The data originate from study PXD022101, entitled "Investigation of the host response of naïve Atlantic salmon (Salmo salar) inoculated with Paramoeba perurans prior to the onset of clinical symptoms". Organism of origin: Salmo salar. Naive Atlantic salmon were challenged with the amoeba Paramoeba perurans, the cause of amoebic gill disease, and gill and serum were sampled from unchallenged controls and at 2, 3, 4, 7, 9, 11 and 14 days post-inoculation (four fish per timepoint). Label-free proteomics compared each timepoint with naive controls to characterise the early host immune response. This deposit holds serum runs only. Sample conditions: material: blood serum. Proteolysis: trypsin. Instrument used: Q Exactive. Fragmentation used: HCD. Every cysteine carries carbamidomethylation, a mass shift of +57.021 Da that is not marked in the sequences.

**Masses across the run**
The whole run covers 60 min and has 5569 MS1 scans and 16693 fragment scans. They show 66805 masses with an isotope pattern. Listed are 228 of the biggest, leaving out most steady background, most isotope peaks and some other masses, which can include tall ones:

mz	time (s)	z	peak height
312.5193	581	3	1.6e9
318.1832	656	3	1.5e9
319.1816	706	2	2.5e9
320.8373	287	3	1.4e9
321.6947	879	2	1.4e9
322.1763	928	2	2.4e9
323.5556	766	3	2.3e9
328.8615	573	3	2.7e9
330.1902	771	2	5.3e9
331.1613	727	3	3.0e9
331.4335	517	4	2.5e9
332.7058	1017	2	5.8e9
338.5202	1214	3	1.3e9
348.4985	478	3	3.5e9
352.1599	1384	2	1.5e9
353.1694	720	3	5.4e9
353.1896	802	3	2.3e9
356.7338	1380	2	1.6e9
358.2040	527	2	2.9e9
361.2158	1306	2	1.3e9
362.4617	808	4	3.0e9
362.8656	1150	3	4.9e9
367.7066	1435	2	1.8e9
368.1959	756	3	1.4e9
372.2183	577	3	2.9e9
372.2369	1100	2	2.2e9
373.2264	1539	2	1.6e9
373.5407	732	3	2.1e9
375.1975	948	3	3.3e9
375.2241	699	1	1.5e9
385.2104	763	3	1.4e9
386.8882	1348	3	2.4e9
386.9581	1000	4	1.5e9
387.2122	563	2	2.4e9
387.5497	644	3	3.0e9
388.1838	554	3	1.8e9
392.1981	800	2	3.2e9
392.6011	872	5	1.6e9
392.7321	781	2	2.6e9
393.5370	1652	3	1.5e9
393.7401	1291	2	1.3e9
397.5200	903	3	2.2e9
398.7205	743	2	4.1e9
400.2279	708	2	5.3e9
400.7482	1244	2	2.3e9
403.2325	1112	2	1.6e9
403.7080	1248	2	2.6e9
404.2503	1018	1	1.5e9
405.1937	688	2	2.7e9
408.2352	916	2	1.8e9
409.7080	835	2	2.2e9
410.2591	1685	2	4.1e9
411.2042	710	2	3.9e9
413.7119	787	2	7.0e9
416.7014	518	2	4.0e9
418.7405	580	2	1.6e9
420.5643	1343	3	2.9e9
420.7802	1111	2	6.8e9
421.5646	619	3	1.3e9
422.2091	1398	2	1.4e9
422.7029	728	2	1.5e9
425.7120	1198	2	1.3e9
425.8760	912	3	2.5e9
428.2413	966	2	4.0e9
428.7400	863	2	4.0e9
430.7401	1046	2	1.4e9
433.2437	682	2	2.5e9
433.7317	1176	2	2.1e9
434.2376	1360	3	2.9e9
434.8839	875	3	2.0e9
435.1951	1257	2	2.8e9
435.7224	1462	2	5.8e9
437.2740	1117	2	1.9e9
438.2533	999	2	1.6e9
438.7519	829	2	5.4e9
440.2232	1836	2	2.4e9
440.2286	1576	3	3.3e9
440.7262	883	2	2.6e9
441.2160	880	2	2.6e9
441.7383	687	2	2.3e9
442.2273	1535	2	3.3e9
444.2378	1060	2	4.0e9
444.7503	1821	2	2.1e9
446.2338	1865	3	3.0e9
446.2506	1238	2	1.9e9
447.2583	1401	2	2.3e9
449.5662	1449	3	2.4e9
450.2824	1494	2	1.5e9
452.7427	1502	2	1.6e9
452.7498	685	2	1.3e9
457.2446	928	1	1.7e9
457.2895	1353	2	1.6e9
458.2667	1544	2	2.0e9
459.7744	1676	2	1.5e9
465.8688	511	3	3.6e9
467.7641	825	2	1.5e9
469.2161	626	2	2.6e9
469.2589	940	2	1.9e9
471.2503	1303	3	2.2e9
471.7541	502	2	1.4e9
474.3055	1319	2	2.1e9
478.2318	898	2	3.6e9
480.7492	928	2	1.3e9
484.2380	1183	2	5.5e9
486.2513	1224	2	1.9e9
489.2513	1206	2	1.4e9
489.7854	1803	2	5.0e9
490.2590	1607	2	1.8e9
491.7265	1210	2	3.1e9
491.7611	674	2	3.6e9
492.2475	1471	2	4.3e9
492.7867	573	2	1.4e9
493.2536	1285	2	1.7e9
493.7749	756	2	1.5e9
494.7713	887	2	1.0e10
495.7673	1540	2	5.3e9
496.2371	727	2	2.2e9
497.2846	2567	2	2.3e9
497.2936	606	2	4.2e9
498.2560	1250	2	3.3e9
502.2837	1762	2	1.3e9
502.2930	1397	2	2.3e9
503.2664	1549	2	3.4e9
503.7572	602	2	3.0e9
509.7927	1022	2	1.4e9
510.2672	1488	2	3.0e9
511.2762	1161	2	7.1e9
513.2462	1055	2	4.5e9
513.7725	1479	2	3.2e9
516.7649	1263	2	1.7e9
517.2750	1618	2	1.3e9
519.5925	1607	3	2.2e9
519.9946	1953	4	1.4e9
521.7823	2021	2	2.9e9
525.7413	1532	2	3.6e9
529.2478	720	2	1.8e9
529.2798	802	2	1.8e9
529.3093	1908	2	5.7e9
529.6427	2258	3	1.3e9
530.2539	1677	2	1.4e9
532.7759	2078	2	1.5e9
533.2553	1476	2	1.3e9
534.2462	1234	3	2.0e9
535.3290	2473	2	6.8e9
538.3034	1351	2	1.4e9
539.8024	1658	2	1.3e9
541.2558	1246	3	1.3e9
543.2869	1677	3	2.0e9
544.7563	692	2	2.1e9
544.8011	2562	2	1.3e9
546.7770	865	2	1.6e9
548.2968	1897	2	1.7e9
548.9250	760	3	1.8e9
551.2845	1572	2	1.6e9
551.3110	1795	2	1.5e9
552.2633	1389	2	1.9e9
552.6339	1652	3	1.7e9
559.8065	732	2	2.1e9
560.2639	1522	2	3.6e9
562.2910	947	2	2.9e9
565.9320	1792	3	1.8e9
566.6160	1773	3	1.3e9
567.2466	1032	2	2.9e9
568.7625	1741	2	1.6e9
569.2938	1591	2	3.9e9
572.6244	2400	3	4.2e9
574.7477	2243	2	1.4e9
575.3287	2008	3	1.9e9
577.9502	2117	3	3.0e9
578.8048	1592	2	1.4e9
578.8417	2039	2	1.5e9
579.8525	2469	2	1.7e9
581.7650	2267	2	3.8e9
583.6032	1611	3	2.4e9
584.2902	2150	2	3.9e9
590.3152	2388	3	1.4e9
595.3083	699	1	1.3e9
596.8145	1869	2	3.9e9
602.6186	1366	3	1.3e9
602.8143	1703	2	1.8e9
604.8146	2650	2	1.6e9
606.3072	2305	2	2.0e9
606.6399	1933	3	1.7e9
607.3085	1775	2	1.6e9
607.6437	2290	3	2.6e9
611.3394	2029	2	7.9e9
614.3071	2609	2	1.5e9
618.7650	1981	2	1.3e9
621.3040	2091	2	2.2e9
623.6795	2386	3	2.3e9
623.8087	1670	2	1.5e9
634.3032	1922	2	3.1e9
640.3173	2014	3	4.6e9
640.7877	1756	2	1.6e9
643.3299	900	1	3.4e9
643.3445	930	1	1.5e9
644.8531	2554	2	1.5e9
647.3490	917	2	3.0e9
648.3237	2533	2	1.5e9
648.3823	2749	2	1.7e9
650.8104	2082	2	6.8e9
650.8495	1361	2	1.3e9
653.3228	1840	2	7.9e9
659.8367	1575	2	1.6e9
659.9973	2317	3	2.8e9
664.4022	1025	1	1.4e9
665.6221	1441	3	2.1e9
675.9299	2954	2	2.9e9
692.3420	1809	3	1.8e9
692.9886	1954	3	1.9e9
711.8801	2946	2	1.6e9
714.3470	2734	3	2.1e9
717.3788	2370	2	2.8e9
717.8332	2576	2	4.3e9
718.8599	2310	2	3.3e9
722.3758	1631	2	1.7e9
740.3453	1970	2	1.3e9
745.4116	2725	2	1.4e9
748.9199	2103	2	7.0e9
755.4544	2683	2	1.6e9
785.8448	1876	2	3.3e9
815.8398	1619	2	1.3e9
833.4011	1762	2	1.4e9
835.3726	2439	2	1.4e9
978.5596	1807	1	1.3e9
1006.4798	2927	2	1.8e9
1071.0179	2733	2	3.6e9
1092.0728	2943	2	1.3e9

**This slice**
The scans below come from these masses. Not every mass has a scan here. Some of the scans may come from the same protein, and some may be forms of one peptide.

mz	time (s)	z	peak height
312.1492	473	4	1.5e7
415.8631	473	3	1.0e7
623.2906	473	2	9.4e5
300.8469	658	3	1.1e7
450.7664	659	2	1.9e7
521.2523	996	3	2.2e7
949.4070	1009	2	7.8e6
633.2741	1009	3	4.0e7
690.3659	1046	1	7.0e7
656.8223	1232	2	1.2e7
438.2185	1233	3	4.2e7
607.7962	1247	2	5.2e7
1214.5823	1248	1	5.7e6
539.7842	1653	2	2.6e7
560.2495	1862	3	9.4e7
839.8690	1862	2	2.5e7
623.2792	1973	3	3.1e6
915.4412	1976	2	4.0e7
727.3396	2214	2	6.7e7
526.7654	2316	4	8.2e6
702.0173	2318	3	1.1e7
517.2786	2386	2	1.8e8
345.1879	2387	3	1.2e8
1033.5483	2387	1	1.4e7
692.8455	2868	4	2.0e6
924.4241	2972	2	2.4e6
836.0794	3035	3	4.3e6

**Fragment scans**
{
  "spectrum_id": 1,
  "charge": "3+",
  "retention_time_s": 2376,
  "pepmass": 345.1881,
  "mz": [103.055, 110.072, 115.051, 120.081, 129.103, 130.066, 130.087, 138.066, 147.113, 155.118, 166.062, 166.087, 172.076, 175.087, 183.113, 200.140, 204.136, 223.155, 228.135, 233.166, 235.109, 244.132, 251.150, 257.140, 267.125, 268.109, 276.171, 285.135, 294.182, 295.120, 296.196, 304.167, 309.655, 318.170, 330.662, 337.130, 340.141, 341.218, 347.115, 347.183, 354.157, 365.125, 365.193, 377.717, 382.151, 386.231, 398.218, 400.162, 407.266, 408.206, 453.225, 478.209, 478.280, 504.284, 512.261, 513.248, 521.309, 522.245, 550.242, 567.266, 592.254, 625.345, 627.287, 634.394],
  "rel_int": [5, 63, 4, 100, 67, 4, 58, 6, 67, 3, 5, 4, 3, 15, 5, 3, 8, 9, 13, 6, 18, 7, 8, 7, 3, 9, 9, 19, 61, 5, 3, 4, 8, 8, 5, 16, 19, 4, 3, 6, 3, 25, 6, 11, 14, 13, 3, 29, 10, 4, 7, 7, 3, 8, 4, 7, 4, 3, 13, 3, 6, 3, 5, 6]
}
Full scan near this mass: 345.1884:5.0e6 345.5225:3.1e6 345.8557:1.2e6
Fragment assignments:
  120.081 immonium F
  147.113 y1
  129.103 y1-H2O
  110.072 immonium H
  294.182 y2
  130.087 y1-NH3
  400.162 b3
  285.135 FH internal
  235.109 a2
  382.151 b3-H2O
  228.135 IN internal
  386.231 y6++
  377.717 y6-NH3++
  407.266 y3
  276.171 y2-H2O
  223.155 HI-CO internal
  251.150 HI internal
  204.136 y3++
  504.284 y4-NH3
  513.248 b4
  257.140 FH-CO internal
  634.394 y5
  365.193 HIN internal
  627.287 b5
  512.261 FHIN internal
  521.309 y4
  341.218 INL internal
  200.140 IN-CO internal
  478.280 HINL internal
  398.218 FHI internal
Peptide call: DFHINLFK (99%)

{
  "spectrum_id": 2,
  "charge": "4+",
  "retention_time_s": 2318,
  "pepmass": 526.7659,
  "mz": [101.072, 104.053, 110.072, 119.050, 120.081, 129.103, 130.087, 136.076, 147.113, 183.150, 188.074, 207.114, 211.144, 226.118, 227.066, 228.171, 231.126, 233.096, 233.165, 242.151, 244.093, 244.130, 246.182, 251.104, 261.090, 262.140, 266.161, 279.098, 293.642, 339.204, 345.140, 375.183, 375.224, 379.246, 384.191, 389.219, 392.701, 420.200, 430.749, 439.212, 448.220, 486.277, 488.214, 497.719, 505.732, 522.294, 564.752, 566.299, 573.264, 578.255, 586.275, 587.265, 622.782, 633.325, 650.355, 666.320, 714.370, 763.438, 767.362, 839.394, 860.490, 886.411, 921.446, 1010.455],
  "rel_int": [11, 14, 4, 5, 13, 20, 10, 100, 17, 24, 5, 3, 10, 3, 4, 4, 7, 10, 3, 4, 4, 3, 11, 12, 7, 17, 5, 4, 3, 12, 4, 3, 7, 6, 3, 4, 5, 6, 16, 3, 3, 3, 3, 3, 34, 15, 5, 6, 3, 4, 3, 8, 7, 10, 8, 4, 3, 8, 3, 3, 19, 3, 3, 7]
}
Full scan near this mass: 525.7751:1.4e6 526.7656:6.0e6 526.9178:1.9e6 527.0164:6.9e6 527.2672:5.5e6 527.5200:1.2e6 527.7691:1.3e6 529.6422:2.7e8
Fragment assignments:
  136.076 immonium Y
  505.732 b9++
  183.150 PL-CO internal
  129.103 y1-H2O
  860.490 y7
  147.113 y1
  262.140 y2
  430.749 y7++
  522.294 y4
  120.081 immonium F
  339.204 PLQ internal
  251.104 DY-CO internal
  101.072 immonium Q
  211.144 PL internal
  130.087 y1-NH3
  633.325 y5-NH3
  650.355 y5
  763.438 y6
  587.265 b10++
  1010.455 b9
  622.782 b11++
  375.224 y3
  379.246 b3
  266.161 b2
  666.320 b6
  244.093 QD internal
  345.140 DTQ internal
  242.151 LQ internal
  578.255 b10-H2O++
  279.098 DY internal
  110.072 immonium H
  389.219 LQF internal
  244.130 y2-H2O
  439.212 b8-H2O++
  384.191 b7++
  375.183 b7-H2O++
  448.220 b8++
Peptide call: KHLGDDTQDYAPLQFLDK (99%)

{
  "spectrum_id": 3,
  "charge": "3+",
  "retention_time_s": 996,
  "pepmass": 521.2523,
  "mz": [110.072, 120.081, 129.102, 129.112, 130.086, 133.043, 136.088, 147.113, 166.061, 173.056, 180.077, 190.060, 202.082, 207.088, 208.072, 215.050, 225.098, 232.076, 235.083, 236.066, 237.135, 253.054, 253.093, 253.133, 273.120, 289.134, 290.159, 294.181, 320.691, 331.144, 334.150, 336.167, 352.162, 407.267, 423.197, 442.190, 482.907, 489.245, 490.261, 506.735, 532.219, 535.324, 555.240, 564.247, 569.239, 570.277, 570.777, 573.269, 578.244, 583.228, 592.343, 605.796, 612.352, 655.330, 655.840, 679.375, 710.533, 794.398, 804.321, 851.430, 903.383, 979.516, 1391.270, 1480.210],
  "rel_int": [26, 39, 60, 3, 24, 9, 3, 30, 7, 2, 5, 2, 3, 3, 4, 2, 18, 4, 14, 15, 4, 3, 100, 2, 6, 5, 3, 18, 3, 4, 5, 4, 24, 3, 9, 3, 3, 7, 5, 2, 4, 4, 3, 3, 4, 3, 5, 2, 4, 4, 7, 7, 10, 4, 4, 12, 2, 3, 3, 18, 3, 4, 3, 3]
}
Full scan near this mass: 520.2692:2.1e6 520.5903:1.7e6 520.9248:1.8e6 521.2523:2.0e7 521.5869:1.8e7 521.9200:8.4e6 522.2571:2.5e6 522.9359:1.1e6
Fragment assignments:
  253.093 b2
  129.102 y1-H2O
  120.081 immonium F
  147.113 y1
  110.072 immonium H
  130.086 y1-NH3
  352.162 b3
  225.098 a2
  851.430 y9
  294.181 y2
  235.083 b2-H2O
  679.375 y7
  423.197 b4
  133.043 immonium C(cam)
  605.796 y12++
  592.343 y6
  273.120 SGGA internal
  289.134 CK internal
  490.261 y10++
  334.150 b3-H2O
  655.330 y13++
  979.516 y10
  232.076 AC internal
  331.144 VAC internal
  535.324 y5
  237.135 HV internal
  578.244 b12++
  583.228 b5
  569.239 b12-H2O++
  442.190 b8++
  794.398 y8
  570.277 y11++
  202.082 SGG internal
  482.907 y14+++
  407.267 y3
  173.056 GD internal
Peptide call: DHVACKGDSGGALFK (99%)

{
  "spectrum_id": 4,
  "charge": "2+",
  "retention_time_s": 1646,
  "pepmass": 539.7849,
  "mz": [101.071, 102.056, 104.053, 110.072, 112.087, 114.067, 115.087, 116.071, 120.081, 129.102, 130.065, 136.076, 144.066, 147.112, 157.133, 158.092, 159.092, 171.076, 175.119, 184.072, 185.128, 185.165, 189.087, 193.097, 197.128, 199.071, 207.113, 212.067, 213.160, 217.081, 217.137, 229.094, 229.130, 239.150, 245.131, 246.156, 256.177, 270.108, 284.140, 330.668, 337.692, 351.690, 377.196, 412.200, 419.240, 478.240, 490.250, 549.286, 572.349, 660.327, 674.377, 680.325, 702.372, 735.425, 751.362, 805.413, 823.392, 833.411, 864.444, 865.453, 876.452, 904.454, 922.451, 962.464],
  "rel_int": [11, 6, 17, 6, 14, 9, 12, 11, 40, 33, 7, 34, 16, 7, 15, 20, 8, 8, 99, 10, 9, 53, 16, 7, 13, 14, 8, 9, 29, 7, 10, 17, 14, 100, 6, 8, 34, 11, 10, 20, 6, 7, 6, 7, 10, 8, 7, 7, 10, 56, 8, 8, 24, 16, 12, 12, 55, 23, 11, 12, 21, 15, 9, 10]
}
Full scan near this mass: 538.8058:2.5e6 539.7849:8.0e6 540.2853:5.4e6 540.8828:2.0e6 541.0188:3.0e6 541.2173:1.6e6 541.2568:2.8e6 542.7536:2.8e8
Fragment assignments:
  239.150 b2-NH3
  175.119 y1
  660.327 y5
  823.392 y6
  256.177 b2
  136.076 immonium Y
  702.372 b5
  833.411 b6
  876.452 a7
  158.092 y1-NH3
  330.668 y5++
  104.053 immonium M
  904.454 b7
  229.130 y2-NH3
  112.087 immonium R-NH3
  805.413 a6
  284.140 PW internal
  962.464 y7-NH3
  419.240 b3
  246.156 y2
  159.092 immonium W
  674.377 a5
  351.690 b5++
  490.250 y7++
  412.200 y6++
  377.196 y3
Peptide call: VRYPWMAR (99%)

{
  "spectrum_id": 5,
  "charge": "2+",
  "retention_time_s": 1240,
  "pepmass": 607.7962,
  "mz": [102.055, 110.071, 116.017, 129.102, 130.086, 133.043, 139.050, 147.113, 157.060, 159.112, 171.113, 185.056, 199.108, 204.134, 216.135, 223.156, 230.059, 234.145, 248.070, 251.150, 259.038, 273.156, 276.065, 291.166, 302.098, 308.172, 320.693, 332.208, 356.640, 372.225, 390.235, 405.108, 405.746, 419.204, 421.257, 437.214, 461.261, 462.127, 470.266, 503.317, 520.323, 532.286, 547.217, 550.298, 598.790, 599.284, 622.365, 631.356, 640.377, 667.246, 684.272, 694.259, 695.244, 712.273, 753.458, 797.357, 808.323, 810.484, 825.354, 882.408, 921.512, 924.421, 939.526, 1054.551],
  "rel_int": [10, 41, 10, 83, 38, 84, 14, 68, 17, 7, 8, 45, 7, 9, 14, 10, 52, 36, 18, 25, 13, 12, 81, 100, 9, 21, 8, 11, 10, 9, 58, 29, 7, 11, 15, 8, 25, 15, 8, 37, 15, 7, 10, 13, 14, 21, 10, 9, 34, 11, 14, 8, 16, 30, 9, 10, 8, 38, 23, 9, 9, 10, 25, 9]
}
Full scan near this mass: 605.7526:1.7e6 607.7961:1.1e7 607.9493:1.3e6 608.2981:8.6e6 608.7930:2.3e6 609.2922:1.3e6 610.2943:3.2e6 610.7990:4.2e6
Fragment assignments:
  291.166 y3
  133.043 a1
  129.102 y1-H2O
  276.065 b2
  147.113 y1
  390.235 y4
  110.071 immonium H
  130.086 y1-NH3
  810.484 y8
  503.317 y5
  234.145 y2
  640.377 y6
  712.273 b6
  405.108 b3
  461.261 y9-H2O++
  251.150 LH internal
  939.526 y9
  825.354 b7
  308.172 GLH internal
  599.284 p-NH3++
  248.070 a2
  462.127 b4
  421.257 GLHL internal
  598.790 p-H2O++
  216.135 y2-H2O
  684.272 a6
  273.156 y3-H2O
  797.357 a7
  924.421 b8
  223.156 LH-CO internal
  356.640 b6++
  622.365 y6-H2O
  102.055 immonium E
  372.225 y4-H2O
  921.512 y9-H2O
  302.098 DEG internal
  1054.551 y10
  753.458 y7
  320.693 y6++
  470.266 y9++
  437.214 EGLH internal
  694.259 b6-H2O
  171.113 GL internal
  405.746 y8++
Peptide call: CDEGLHLVGSK (99%)

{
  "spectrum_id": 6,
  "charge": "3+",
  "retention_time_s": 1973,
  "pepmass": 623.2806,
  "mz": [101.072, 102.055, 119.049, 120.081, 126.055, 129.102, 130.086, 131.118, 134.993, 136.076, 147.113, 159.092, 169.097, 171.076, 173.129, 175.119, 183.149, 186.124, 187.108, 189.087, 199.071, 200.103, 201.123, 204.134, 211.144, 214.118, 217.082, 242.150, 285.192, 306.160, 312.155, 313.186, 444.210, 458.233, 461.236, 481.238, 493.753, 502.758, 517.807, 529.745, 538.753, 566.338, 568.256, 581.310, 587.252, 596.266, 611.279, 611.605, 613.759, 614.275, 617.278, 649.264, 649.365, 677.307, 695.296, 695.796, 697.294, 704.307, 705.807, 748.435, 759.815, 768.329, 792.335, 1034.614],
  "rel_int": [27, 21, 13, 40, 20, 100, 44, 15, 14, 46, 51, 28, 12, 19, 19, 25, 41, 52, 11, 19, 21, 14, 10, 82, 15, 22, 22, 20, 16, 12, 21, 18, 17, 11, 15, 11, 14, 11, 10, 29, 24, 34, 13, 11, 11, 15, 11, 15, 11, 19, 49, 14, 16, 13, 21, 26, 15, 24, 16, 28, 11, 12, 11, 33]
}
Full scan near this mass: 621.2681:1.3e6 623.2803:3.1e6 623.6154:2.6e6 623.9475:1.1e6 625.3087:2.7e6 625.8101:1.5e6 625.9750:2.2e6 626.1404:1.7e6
Fragment assignments:
  129.102 y1-H2O
  204.134 y2
  186.124 y2-H2O
  147.113 y1
  617.278 p-H2O+++
  130.086 y1-NH3
  101.072 immonium Q
  217.082 b2
  199.071 b2-H2O
  312.155 b3-H2O
  102.055 a1
  189.087 a2
  313.186 QLA internal
  444.210 y4-NH3
  705.807 y13++
  697.294 y13-NH3++
  461.236 y4
  649.264 y12++
  677.307 y6
  458.233 b4
  187.108 y2-NH3
  792.335 y7
  613.759 y11++
Peptide call: ESLQLAAPIDDTDQEGK with a potassium ion in place of a proton (+37.956 Da) (unlocalised) (90%)

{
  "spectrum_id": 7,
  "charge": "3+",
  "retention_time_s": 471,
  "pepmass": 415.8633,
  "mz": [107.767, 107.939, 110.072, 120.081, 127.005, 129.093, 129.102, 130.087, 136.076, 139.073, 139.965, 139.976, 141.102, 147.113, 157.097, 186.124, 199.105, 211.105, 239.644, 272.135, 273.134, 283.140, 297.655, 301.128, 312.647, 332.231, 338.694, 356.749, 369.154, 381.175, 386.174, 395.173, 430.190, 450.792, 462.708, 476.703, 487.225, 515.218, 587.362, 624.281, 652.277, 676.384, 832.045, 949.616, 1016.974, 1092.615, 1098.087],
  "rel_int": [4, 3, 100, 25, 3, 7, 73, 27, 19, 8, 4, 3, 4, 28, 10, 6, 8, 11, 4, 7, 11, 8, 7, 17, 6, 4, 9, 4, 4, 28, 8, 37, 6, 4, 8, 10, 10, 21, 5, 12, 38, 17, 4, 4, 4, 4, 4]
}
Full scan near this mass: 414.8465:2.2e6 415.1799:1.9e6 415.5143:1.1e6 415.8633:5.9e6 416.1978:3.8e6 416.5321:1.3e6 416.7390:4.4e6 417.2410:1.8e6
Fragment assignments:
  110.072 immonium H
  129.102 y1-H2O
  652.277 b5
  395.173 b6++
  147.113 y1
  130.087 y1-NH3
  120.081 immonium F
  515.218 b4
  136.076 immonium Y
  301.128 HY internal
  624.281 a5
  273.134 HY-CO internal
  476.703 b7++
  487.225 a4
  386.174 b3
  272.135 b2
  297.655 y4++
  369.154 b3-NH3
Peptide call: RDNEHHYFK (99%)

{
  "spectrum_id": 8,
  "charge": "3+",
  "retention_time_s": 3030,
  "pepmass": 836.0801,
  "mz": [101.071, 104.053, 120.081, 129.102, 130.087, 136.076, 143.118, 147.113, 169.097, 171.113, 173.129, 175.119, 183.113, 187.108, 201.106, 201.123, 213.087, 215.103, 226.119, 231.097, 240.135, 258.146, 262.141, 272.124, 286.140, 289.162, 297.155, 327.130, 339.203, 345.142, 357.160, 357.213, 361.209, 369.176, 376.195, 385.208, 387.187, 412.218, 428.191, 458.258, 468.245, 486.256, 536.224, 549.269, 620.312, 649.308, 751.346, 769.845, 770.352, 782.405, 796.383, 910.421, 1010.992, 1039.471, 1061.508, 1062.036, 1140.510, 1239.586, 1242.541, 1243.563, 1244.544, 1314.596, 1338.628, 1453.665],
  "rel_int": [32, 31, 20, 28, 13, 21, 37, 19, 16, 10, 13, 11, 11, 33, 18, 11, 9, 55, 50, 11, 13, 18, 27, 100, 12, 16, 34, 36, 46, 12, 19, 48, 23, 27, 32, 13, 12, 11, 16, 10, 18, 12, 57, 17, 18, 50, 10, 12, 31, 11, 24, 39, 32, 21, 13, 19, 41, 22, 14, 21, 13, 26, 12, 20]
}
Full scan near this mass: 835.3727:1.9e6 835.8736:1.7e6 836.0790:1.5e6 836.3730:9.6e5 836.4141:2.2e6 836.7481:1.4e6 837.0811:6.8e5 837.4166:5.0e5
Fragment assignments:
  272.124 b3
  536.224 y5
  215.103 b2
  649.308 y6
  357.213 a4
  1140.510 y10
  910.421 y8
  143.118 GI-CO internal
  327.130 PDN internal
  187.108 a2
  1010.992 y18++
  376.195 y4
  796.383 y7
  1239.586 y11
  1039.471 y9
  1453.665 y13
  120.081 immonium F
  468.245 b5-H2O
  289.162 y3
  173.129 VT-CO internal
  385.208 b4
  1061.508 y19++
  387.187 DGIT internal
  486.256 b5
  286.140 DGI internal
  345.142 TEN internal
  175.119 y1
  231.097 TE internal
  183.113 VT-H2O internal
  201.123 VT internal
  458.258 a5
  171.113 GI internal
  213.087 PD internal
Peptide call: VDGITPDNLKDVVTENFLCSGGR (99%)
Further peaks fit a co-eluting peptide: MPQASFQEMAGMVDK, 2+, precursor 835.37. Ions: y1 147.113, y2 262.141, b3 357.160, y3 361.209, y5 549.269, y7 751.346, y11 1242.541

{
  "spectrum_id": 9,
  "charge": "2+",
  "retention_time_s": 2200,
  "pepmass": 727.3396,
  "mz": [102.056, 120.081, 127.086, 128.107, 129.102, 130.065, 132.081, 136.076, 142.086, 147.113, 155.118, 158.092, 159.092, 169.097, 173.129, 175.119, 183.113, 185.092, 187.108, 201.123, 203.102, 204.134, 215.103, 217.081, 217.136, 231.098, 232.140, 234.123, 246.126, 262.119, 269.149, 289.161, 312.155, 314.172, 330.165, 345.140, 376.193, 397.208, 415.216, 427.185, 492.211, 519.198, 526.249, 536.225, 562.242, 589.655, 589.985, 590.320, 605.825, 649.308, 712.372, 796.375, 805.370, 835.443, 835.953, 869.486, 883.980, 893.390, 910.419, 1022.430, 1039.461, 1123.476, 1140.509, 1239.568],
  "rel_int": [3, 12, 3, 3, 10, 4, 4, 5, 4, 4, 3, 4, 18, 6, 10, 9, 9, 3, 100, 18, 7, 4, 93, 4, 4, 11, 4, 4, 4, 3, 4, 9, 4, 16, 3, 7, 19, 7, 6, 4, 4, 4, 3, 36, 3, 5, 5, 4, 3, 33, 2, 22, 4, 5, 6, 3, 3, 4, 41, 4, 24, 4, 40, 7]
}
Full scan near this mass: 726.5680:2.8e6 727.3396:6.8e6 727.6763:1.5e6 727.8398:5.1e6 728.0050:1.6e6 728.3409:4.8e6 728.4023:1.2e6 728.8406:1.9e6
Compared with scan 8, the neutral mass is about 1052.55 Da lighter. Shared peaks include that scan's y4, y5, y6, y7, y8, y9, y10 and y11.
Fragment assignments:
  187.108 a2
  215.103 b2
  910.419 y8
  1140.509 y10
  536.225 y5
  649.308 y6
  1039.461 y9
  796.375 y7
  376.193 y4
  201.123 VT internal
  314.172 b3
  120.081 immonium F
  231.098 TE internal
  173.129 VT-CO internal
  183.113 VT-H2O internal
  289.161 y3
  175.119 y1
  203.102 TE-CO internal
  397.208 b4-H2O
  1239.568 y11
  345.140 TEN internal
  415.216 b4
  1022.430 y9-NH3
  312.155 VTE-H2O internal
  893.390 y8-NH3
  492.211 TENF internal
  805.370 b7
  232.140 y2
  1123.476 y10-NH3
  519.198 y5-NH3
  234.123 NF-CO internal
  158.092 y1-NH3
  102.056 immonium E
  262.119 NF internal
  330.165 VTE internal
  562.242 y10-NH3++
  526.249 b5-H2O
Peptide call: DVVTENFLCSGGR (99%)

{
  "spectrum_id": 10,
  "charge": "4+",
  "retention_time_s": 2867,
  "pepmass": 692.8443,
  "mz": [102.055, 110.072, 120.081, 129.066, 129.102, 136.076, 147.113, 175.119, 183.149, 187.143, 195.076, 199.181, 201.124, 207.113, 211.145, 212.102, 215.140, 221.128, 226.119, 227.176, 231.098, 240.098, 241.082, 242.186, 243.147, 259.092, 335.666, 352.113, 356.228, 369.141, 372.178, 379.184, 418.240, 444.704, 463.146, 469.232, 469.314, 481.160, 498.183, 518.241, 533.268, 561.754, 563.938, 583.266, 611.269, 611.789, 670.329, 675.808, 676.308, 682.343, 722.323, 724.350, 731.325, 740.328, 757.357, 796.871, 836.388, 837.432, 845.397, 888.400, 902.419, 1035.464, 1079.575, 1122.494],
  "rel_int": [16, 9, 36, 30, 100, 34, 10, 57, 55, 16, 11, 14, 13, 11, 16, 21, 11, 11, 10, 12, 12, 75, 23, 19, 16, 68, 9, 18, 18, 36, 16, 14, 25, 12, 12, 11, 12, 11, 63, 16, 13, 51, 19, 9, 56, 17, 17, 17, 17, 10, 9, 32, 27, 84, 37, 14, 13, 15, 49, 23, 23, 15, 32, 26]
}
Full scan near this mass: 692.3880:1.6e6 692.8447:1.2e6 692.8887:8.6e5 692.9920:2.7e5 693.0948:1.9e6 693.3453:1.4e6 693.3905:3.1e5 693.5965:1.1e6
Fragment assignments:
  740.328 y12++
  240.098 b2
  259.092 EE internal
  498.183 b4
  175.119 y1
  611.269 b5
  183.149 PI-CO internal
  561.754 y9++
  845.397 y14++
  757.357 y6
  369.141 b3
  120.081 immonium F
  724.350 b6
  1079.575 b9
  731.325 y12-H2O++
  1122.494 y9
  418.240 y3
  888.400 y7
  902.419 y15++
  241.082 EE-H2O internal
  212.102 a2
  563.938 y14+++
  242.186 LK internal
  356.228 LKN internal
  352.113 b3-NH3
  676.308 y11++ 13C
  675.808 y11++
  670.329 y5
  518.241 y8++
  211.145 PI internal
  243.147 KN internal
  102.055 immonium E
  372.178 EEL internal
  837.432 b7
  1035.464 y8
  379.184 y6++
  199.181 LL-CO internal
  796.871 y13++
  533.268 y4
  836.388 y14-H2O++
  227.176 LL internal
  444.704 y7++
  469.314 LLKN internal
  231.098 EE-CO internal
  481.160 b4-NH3
  469.232 PIEE internal
  682.343 y17+++
  335.666 y5++
  110.072 immonium H
Peptide call: [Gln->pyro-Glu]-QQEELLLKNPIEEVSFMSHDKDR (99%)

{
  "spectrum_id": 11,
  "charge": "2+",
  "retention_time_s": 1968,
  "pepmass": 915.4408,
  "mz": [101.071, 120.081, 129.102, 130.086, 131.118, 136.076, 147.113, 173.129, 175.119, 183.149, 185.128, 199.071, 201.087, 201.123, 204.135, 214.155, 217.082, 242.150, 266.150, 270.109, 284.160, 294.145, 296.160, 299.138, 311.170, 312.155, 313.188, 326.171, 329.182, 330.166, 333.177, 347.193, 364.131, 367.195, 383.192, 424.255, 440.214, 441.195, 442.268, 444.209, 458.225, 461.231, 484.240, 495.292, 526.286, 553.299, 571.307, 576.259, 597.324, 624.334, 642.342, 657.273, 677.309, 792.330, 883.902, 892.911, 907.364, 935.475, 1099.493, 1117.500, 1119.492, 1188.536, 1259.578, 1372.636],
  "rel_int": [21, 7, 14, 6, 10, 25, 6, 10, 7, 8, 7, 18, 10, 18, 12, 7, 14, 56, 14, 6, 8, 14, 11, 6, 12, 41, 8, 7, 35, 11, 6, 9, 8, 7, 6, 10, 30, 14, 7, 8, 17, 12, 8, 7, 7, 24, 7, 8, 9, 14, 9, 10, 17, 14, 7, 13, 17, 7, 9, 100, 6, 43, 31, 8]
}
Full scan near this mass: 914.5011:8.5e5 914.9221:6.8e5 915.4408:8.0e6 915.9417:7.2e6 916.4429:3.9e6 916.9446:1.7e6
Compared with scan 6, this peptide measures about 37.95 Da lighter. Recurring here: scan 6's b2, b4, y1, y2, y4, y6 and y7.
Fragment assignments:
  1117.500 y10
  242.150 LQ internal
  1188.536 y11
  312.155 b3-H2O
  329.182 SLQ internal
  1259.578 y12
  440.214 b4-H2O
  553.299 b5-H2O
  101.071 immonium Q
  199.071 b2-H2O
  201.123 SL internal
  907.364 y8
  458.225 b4
  677.309 y6
  129.102 y1-H2O
  217.082 b2
  792.330 y7
  441.195 b4-NH3
  624.334 b6-H2O
  311.170 SLQ-H2O internal
  204.135 y2
  461.231 y4
  330.166 b3
  173.129 SL-CO internal
  657.273 PIDDTD internal
  642.342 b6
  1099.493 y10-H2O
  313.188 QLA internal
  444.209 y4-NH3
  576.259 y5
  1372.636 y13
  326.171 PID internal
  442.268 SLQL internal
  214.155 LQ-CO internal
  571.307 b5
  185.128 LA internal
  147.113 y1
  130.086 y1-NH3
  333.177 y3
Peptide call: ESLQLAAPIDDTDQEGK (99%)

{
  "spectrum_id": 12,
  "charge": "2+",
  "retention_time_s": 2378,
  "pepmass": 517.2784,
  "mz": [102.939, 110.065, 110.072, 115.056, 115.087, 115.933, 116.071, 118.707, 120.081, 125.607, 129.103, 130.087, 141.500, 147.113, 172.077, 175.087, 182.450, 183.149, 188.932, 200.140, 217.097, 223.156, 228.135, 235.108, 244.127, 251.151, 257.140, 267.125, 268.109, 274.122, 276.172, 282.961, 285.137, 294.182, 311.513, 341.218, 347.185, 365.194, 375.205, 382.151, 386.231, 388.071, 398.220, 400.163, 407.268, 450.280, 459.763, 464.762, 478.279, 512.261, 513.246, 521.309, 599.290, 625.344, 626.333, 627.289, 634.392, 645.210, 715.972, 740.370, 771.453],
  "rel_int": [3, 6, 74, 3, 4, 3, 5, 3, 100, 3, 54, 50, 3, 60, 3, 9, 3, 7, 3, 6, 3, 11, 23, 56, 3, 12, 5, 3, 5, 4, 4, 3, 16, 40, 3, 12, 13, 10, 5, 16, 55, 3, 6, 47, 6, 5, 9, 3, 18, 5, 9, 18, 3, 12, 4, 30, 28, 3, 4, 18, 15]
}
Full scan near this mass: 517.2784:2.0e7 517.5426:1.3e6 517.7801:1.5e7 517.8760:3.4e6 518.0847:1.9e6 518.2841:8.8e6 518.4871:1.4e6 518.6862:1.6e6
The same neutral mass as scan 1, at another charge and at about the same time. Recurring here: that scan's b4, b5, y1, y2, y3, y4, y5 and y6++.
Fragment assignments:
  120.081 immonium F
  110.072 immonium H
  147.113 y1
  235.108 a2
  386.231 y6++
  129.103 y1-H2O
  130.087 y1-NH3
  400.163 b3
  294.182 y2
  627.289 b5
  634.392 y5
  228.135 IN internal
  740.370 b6
  478.279 HINL internal
  521.309 y4
  285.137 FH internal
  382.151 b3-H2O
  771.453 y6
  251.151 HI internal
  341.218 INL internal
  223.156 HI-CO internal
  365.194 HIN internal
  513.246 b4
  459.763 y7++
  407.268 y3
  200.140 IN-CO internal
  398.220 FHI internal
  512.261 FHIN internal
  257.140 FH-CO internal
  375.205 NLF internal
  276.172 y2-H2O
  599.290 a5
Peptide call: DFHINLFK (99%)

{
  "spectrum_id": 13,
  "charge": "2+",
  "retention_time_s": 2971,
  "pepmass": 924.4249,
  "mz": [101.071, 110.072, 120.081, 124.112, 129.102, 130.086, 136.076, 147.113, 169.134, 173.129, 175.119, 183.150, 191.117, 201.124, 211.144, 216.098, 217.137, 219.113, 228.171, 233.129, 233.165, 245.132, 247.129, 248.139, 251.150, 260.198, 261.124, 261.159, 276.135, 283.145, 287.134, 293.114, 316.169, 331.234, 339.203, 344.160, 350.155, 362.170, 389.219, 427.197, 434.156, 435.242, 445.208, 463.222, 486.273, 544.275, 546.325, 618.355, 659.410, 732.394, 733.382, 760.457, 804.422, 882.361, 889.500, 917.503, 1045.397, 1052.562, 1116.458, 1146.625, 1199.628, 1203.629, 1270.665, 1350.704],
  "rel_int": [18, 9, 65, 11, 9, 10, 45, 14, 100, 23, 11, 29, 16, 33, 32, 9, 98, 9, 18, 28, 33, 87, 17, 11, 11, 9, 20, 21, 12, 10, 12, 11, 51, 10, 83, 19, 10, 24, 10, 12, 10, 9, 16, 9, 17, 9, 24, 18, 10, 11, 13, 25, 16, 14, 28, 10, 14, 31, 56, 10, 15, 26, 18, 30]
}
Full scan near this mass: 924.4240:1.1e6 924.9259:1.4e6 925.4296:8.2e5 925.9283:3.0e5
Fragment assignments:
  120.081 immonium F
  1116.458 b10
  136.076 immonium Y
  101.071 immonium Q
  247.129 y2
  882.361 b8
  732.394 y6
  251.150 b2
  110.072 immonium H
Peptide call: HLGDDTQDYAPLQFLD (45%); else something unlisted (55%)

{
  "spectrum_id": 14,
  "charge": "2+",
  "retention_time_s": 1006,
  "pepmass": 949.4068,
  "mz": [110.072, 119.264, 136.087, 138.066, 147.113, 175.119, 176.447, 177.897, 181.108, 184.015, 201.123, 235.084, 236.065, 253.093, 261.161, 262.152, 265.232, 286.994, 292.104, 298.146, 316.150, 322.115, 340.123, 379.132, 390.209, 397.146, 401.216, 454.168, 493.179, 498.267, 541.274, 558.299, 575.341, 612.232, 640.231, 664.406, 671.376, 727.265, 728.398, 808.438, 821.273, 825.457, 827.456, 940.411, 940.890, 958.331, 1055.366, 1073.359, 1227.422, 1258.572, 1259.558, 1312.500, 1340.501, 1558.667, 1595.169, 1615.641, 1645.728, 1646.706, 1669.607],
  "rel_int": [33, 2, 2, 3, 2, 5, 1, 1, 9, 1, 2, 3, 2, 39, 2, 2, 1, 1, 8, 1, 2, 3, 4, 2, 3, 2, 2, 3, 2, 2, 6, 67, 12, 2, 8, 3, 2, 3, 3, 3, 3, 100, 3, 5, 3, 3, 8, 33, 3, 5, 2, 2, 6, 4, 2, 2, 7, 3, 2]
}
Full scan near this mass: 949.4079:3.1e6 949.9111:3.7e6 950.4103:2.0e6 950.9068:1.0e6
Fragment assignments:
  825.457 y9
  558.299 y6
  253.093 b2
  1073.359 b11
  110.072 immonium H
  640.231 b7
  1645.728 y18
  541.274 y6-NH3
  175.119 y1
  940.411 p-H2O++
  1258.572 y13
  340.123 b3
  235.084 b2-H2O
  728.398 y8
  322.115 b3-H2O
  454.168 b5
  390.209 y4
  727.265 b8
  808.438 y9-NH3
  1227.422 b13
  958.331 b10
  940.890 p-NH3++
  262.152 y2
  671.376 y7
  493.179 b6-H2O
  397.146 b4
  612.232 a7
  379.132 b4-H2O
Peptide call: HDSGGGESCADPGIPAGASR (99%)

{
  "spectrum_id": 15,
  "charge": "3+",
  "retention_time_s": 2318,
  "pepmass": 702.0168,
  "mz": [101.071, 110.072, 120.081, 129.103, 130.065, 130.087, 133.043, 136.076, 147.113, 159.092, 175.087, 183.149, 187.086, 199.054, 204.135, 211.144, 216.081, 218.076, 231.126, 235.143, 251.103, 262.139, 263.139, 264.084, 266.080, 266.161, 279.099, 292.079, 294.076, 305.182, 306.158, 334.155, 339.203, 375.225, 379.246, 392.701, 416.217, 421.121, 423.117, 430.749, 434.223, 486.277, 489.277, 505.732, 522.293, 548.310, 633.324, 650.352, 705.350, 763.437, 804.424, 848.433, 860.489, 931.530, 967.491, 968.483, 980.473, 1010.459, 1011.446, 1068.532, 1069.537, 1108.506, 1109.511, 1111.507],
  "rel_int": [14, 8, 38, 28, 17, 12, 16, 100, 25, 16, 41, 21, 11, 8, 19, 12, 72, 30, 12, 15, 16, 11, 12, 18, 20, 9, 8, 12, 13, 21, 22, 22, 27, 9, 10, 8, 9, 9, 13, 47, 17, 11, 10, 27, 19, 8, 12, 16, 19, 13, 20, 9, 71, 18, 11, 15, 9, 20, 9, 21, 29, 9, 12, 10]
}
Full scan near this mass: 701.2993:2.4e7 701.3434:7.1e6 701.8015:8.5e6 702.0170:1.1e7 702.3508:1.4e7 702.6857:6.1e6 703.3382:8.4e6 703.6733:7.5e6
The same neutral mass as scan 2, at another charge and at about the same time. Recurring here: that scan's y1, y2, y3, y4, y5, y6, y7 and y7++.
Fragment assignments:
  136.076 immonium Y
  860.489 y7
  430.749 y7++
  120.081 immonium F
  129.103 y1-H2O
  505.732 b9++
  339.203 PLQ internal
  147.113 y1
  1010.459 b9
  522.293 y4
  931.530 y8
  650.352 y5
  101.071 immonium Q
  763.437 y6
  130.087 y1-NH3
  633.324 y5-NH3
  262.139 y2
  379.246 b3
  266.161 b2
  375.225 y3
  110.072 immonium H
Peptide call: KHLGDDTQDYAPLQFLDK (99%)
Further peaks fit a co-eluting peptide: FWTYVSEINSR, 2+, precursor 701.34. Ions: b2 334.155, y4 489.277, y6 705.350, y7 804.424, y8 967.491, y9 1068.532

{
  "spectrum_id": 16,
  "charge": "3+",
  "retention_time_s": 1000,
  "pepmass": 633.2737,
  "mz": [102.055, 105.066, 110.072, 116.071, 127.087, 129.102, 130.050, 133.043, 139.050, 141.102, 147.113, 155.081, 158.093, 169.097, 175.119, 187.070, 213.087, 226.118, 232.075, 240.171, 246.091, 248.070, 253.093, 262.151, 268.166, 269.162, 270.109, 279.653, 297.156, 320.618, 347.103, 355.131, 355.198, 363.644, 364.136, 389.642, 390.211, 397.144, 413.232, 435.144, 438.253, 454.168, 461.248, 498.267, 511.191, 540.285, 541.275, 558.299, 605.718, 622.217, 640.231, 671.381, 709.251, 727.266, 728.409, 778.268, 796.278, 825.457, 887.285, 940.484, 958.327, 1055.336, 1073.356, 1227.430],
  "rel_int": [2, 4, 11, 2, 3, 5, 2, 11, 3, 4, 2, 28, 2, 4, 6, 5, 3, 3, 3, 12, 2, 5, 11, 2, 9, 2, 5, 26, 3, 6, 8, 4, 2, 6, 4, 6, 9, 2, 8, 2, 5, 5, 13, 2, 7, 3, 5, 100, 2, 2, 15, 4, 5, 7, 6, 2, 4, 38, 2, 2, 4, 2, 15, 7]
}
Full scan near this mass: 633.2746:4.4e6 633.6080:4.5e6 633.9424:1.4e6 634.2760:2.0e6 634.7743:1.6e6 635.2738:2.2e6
Same neutral mass as scan 14, at another charge and at about the same time. The peaks in common include that scan's b13, y1, y2, y4, y6, y7, y8 and y9.
Fragment assignments:
  558.299 y6
  825.457 y9
  155.081 PG internal
  279.653 y6++
  1073.356 b11
  640.231 b7
  461.248 y5
  253.093 b2
  133.043 immonium C(cam)
  110.072 immonium H
  268.166 PGI internal
  390.211 y4
  347.103 CAD internal
  413.232 y9++
  1227.430 b13
  511.191 b6
  727.266 b8
  175.119 y1
  728.409 y8
  320.618 b7++
  270.109 DPG internal
  187.070 GE internal
  709.251 b8-H2O
  454.168 b5
  248.070 SC internal
  541.275 y6-NH3
  141.102 PA-CO internal
  355.131 b8-H2O++
  364.136 b8++
  958.327 b10
  169.097 PA internal
  671.381 y7
  297.156 PAGA internal
  127.087 PG-CO internal
  213.087 DP internal
  226.118 PAG internal
  540.285 y6-H2O
  232.075 CA internal
  940.484 y10
  622.217 b7-H2O
  262.151 y2
  102.055 immonium E
  887.285 b9
  397.144 b4
  158.093 y1-NH3
  1055.336 b11-H2O
  435.144 b9-H2O++
Peptide call: HDSGGGESCADPGIPAGASR (99%)

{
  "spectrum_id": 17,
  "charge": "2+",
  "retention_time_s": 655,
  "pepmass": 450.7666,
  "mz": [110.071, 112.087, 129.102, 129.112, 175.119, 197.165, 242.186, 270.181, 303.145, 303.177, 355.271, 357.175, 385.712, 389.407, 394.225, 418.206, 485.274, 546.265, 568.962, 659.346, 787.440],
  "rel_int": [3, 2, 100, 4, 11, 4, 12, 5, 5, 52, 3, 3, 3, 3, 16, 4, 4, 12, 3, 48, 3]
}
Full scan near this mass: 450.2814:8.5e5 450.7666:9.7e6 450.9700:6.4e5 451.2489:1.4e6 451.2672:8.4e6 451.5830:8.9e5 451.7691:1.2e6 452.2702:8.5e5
Fragment assignments:
  303.177 y2
  659.346 y5
  394.225 y6++
  242.186 b2
  546.265 y4
  175.119 y1
  129.112 immonium R
  418.206 y3
  485.274 KLQD internal
  385.712 y6-NH3++
  355.271 b3
  357.175 LQD internal
  787.440 y6
  112.087 immonium R-NH3
Peptide call: LKLQDQR (99%)

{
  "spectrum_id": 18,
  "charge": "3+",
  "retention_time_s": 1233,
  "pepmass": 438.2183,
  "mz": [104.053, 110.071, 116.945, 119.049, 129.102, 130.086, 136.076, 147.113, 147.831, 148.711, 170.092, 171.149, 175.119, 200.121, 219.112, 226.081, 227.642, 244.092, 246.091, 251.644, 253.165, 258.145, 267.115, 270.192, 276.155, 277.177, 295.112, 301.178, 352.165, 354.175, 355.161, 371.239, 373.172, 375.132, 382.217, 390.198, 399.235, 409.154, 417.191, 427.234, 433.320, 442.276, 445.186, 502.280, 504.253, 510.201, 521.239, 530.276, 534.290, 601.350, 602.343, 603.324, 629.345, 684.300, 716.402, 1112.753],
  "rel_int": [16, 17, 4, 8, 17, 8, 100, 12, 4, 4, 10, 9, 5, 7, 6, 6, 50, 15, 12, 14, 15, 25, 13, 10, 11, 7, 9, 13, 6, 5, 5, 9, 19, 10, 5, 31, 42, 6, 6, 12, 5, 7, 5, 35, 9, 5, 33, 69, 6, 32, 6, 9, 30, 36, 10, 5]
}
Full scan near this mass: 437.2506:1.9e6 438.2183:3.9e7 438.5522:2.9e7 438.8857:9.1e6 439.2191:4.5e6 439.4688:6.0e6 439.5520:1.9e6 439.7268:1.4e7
Fragment assignments:
  136.076 immonium Y
  530.276 b4
  399.235 b3
  684.300 y5
  502.280 a4
  521.239 y4
  601.350 a5
  390.198 y3
  629.345 b5
  258.145 y2-H2O
  373.172 y3-NH3
  129.102 y1-H2O
  104.053 immonium M
  244.092 NE internal
  253.165 b2-NH3
  267.115 YM-CO internal
  246.091 MN internal
  147.113 y1
  276.155 y2
  375.132 MNE internal
  270.192 b2
  371.239 a3
  295.112 YM internal
  130.086 y1-NH3
  200.121 b3++
  409.154 YMN internal
  226.081 NE-H2O internal
  417.191 REM internal
Peptide call: IREMVYMNEK (99%)

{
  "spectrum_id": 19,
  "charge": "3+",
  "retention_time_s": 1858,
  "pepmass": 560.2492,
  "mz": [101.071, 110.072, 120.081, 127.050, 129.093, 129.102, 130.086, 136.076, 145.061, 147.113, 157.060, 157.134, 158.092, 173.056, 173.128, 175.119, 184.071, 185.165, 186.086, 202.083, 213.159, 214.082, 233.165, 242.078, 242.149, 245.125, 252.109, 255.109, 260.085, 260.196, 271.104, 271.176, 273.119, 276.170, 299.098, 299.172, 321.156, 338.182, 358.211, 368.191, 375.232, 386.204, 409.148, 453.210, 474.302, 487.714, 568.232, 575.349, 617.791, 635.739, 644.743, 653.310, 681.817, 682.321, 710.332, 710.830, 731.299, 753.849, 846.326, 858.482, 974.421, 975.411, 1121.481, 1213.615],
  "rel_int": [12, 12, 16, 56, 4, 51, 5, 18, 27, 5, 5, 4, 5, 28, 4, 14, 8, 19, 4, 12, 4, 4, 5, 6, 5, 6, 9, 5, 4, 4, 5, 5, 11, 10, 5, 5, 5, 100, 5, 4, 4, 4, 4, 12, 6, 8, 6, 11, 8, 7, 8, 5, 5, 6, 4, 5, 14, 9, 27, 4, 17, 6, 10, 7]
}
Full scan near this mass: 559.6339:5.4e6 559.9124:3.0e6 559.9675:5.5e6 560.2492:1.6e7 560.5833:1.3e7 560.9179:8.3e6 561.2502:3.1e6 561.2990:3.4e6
Fragment assignments:
  338.182 y2
  173.056 b2
  846.326 y6
  145.061 a2
  136.076 immonium Y
  974.421 y7
  120.081 immonium F
  731.299 y5
  175.119 y1
  453.210 y3
  202.083 SGG internal
  273.119 SGGA internal
  276.170 FK internal
  1121.481 y8
  753.849 y13++
  487.714 y7++
  184.071 SGG-H2O internal
  617.791 y9++
  568.232 y4
  242.078 b3-H2O
  682.321 y11++ 13C
  242.149 GAL internal
  299.172 GGAL internal
  299.098 b4-H2O
  710.830 y12++ 13C
  653.310 y10++
  158.092 y1-NH3
  681.817 y11++
  321.156 y2-NH3
  186.086 GGA internal
  710.332 y12++
  260.085 b3
Peptide call: GDSGGALFKDYDDYR (99%)

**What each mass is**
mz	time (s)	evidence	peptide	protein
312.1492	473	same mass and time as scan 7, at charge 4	RDNEHHYFK	C3/C5 convertase (A0A1S3RH23)
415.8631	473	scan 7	RDNEHHYFK	C3/C5 convertase (A0A1S3RH23)
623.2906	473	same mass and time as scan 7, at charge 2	RDNEHHYFK	C3/C5 convertase (A0A1S3RH23)
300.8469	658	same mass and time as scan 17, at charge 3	LKLQDQR	C3/C5 convertase (A0A1S3RH23)
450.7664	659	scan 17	LKLQDQR	C3/C5 convertase (A0A1S3RH23)
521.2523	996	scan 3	DHVACKGDSGGALFK	C3/C5 convertase (A0A1S3RH23)
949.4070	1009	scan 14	HDSGGGESCADPGIPAGASR	C3/C5 convertase (A0A1S3RH23)
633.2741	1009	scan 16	HDSGGGESCADPGIPAGASR	C3/C5 convertase (A0A1S3RH23)
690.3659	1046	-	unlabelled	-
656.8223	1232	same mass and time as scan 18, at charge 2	IREMVYMNEK	C3/C5 convertase (A0A1S3RH23)
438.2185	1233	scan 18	IREMVYMNEK	C3/C5 convertase (A0A1S3RH23)
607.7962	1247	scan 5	CDEGLHLVGSK	C3/C5 convertase (A0A1S3RH23)
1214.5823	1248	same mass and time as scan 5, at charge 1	CDEGLHLVGSK	C3/C5 convertase (A0A1S3RH23)
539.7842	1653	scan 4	VRYPWMAR	C3/C5 convertase (A0A1S3RH23)
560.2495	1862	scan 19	GDSGGALFKDYDDYR	C3/C5 convertase (A0A1S3RH23)
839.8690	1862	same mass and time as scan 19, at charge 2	GDSGGALFKDYDDYR	C3/C5 convertase (A0A1S3RH23)
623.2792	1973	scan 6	ESLQLAAPIDDTDQEGK with a potassium ion in place of a proton (+37.956 Da) (unlocalised)	C3/C5 convertase (A0A1S3RH23)
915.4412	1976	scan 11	ESLQLAAPIDDTDQEGK	C3/C5 convertase (A0A1S3RH23)
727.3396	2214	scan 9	DVVTENFLCSGGR	C3/C5 convertase (A0A1S3RH23)
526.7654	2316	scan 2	KHLGDDTQDYAPLQFLDK	C3/C5 convertase (A0A1S3RH23)
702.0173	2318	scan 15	KHLGDDTQDYAPLQFLDK	C3/C5 convertase (A0A1S3RH23)
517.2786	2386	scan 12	DFHINLFK	C3/C5 convertase (A0A1S3RH23)
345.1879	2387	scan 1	DFHINLFK	C3/C5 convertase (A0A1S3RH23)
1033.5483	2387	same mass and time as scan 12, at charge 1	DFHINLFK	C3/C5 convertase (A0A1S3RH23)
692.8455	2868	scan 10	[Gln->pyro-Glu]-QQEELLLKNPIEEVSFMSHDKDR	C3/C5 convertase (A0A1S3RH23)
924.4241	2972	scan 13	HLGDDTQDYAPLQFLD (only a guess)	C3/C5 convertase (A0A1S3RH23), if the peptide is right
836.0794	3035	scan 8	VDGITPDNLKDVVTENFLCSGGR	C3/C5 convertase (A0A1S3RH23)

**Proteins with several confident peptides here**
- Scans 1, 2, 3, 4, 5, 6, 7, 8, 9, 10, 11, 12, 14, 15, 16, 17, 18 and 19: 14 peptides of C3/C5 convertase (LOC106602980, A0A1S3RH23). These scans cover residues 152-171, 186-196, 235-251, 399-408, 438-446, 486-493, 612-634, 646-652, 662-684, 689-709, 741-748 and 755-772 of its 772 residues. Scan 13 may belong here too.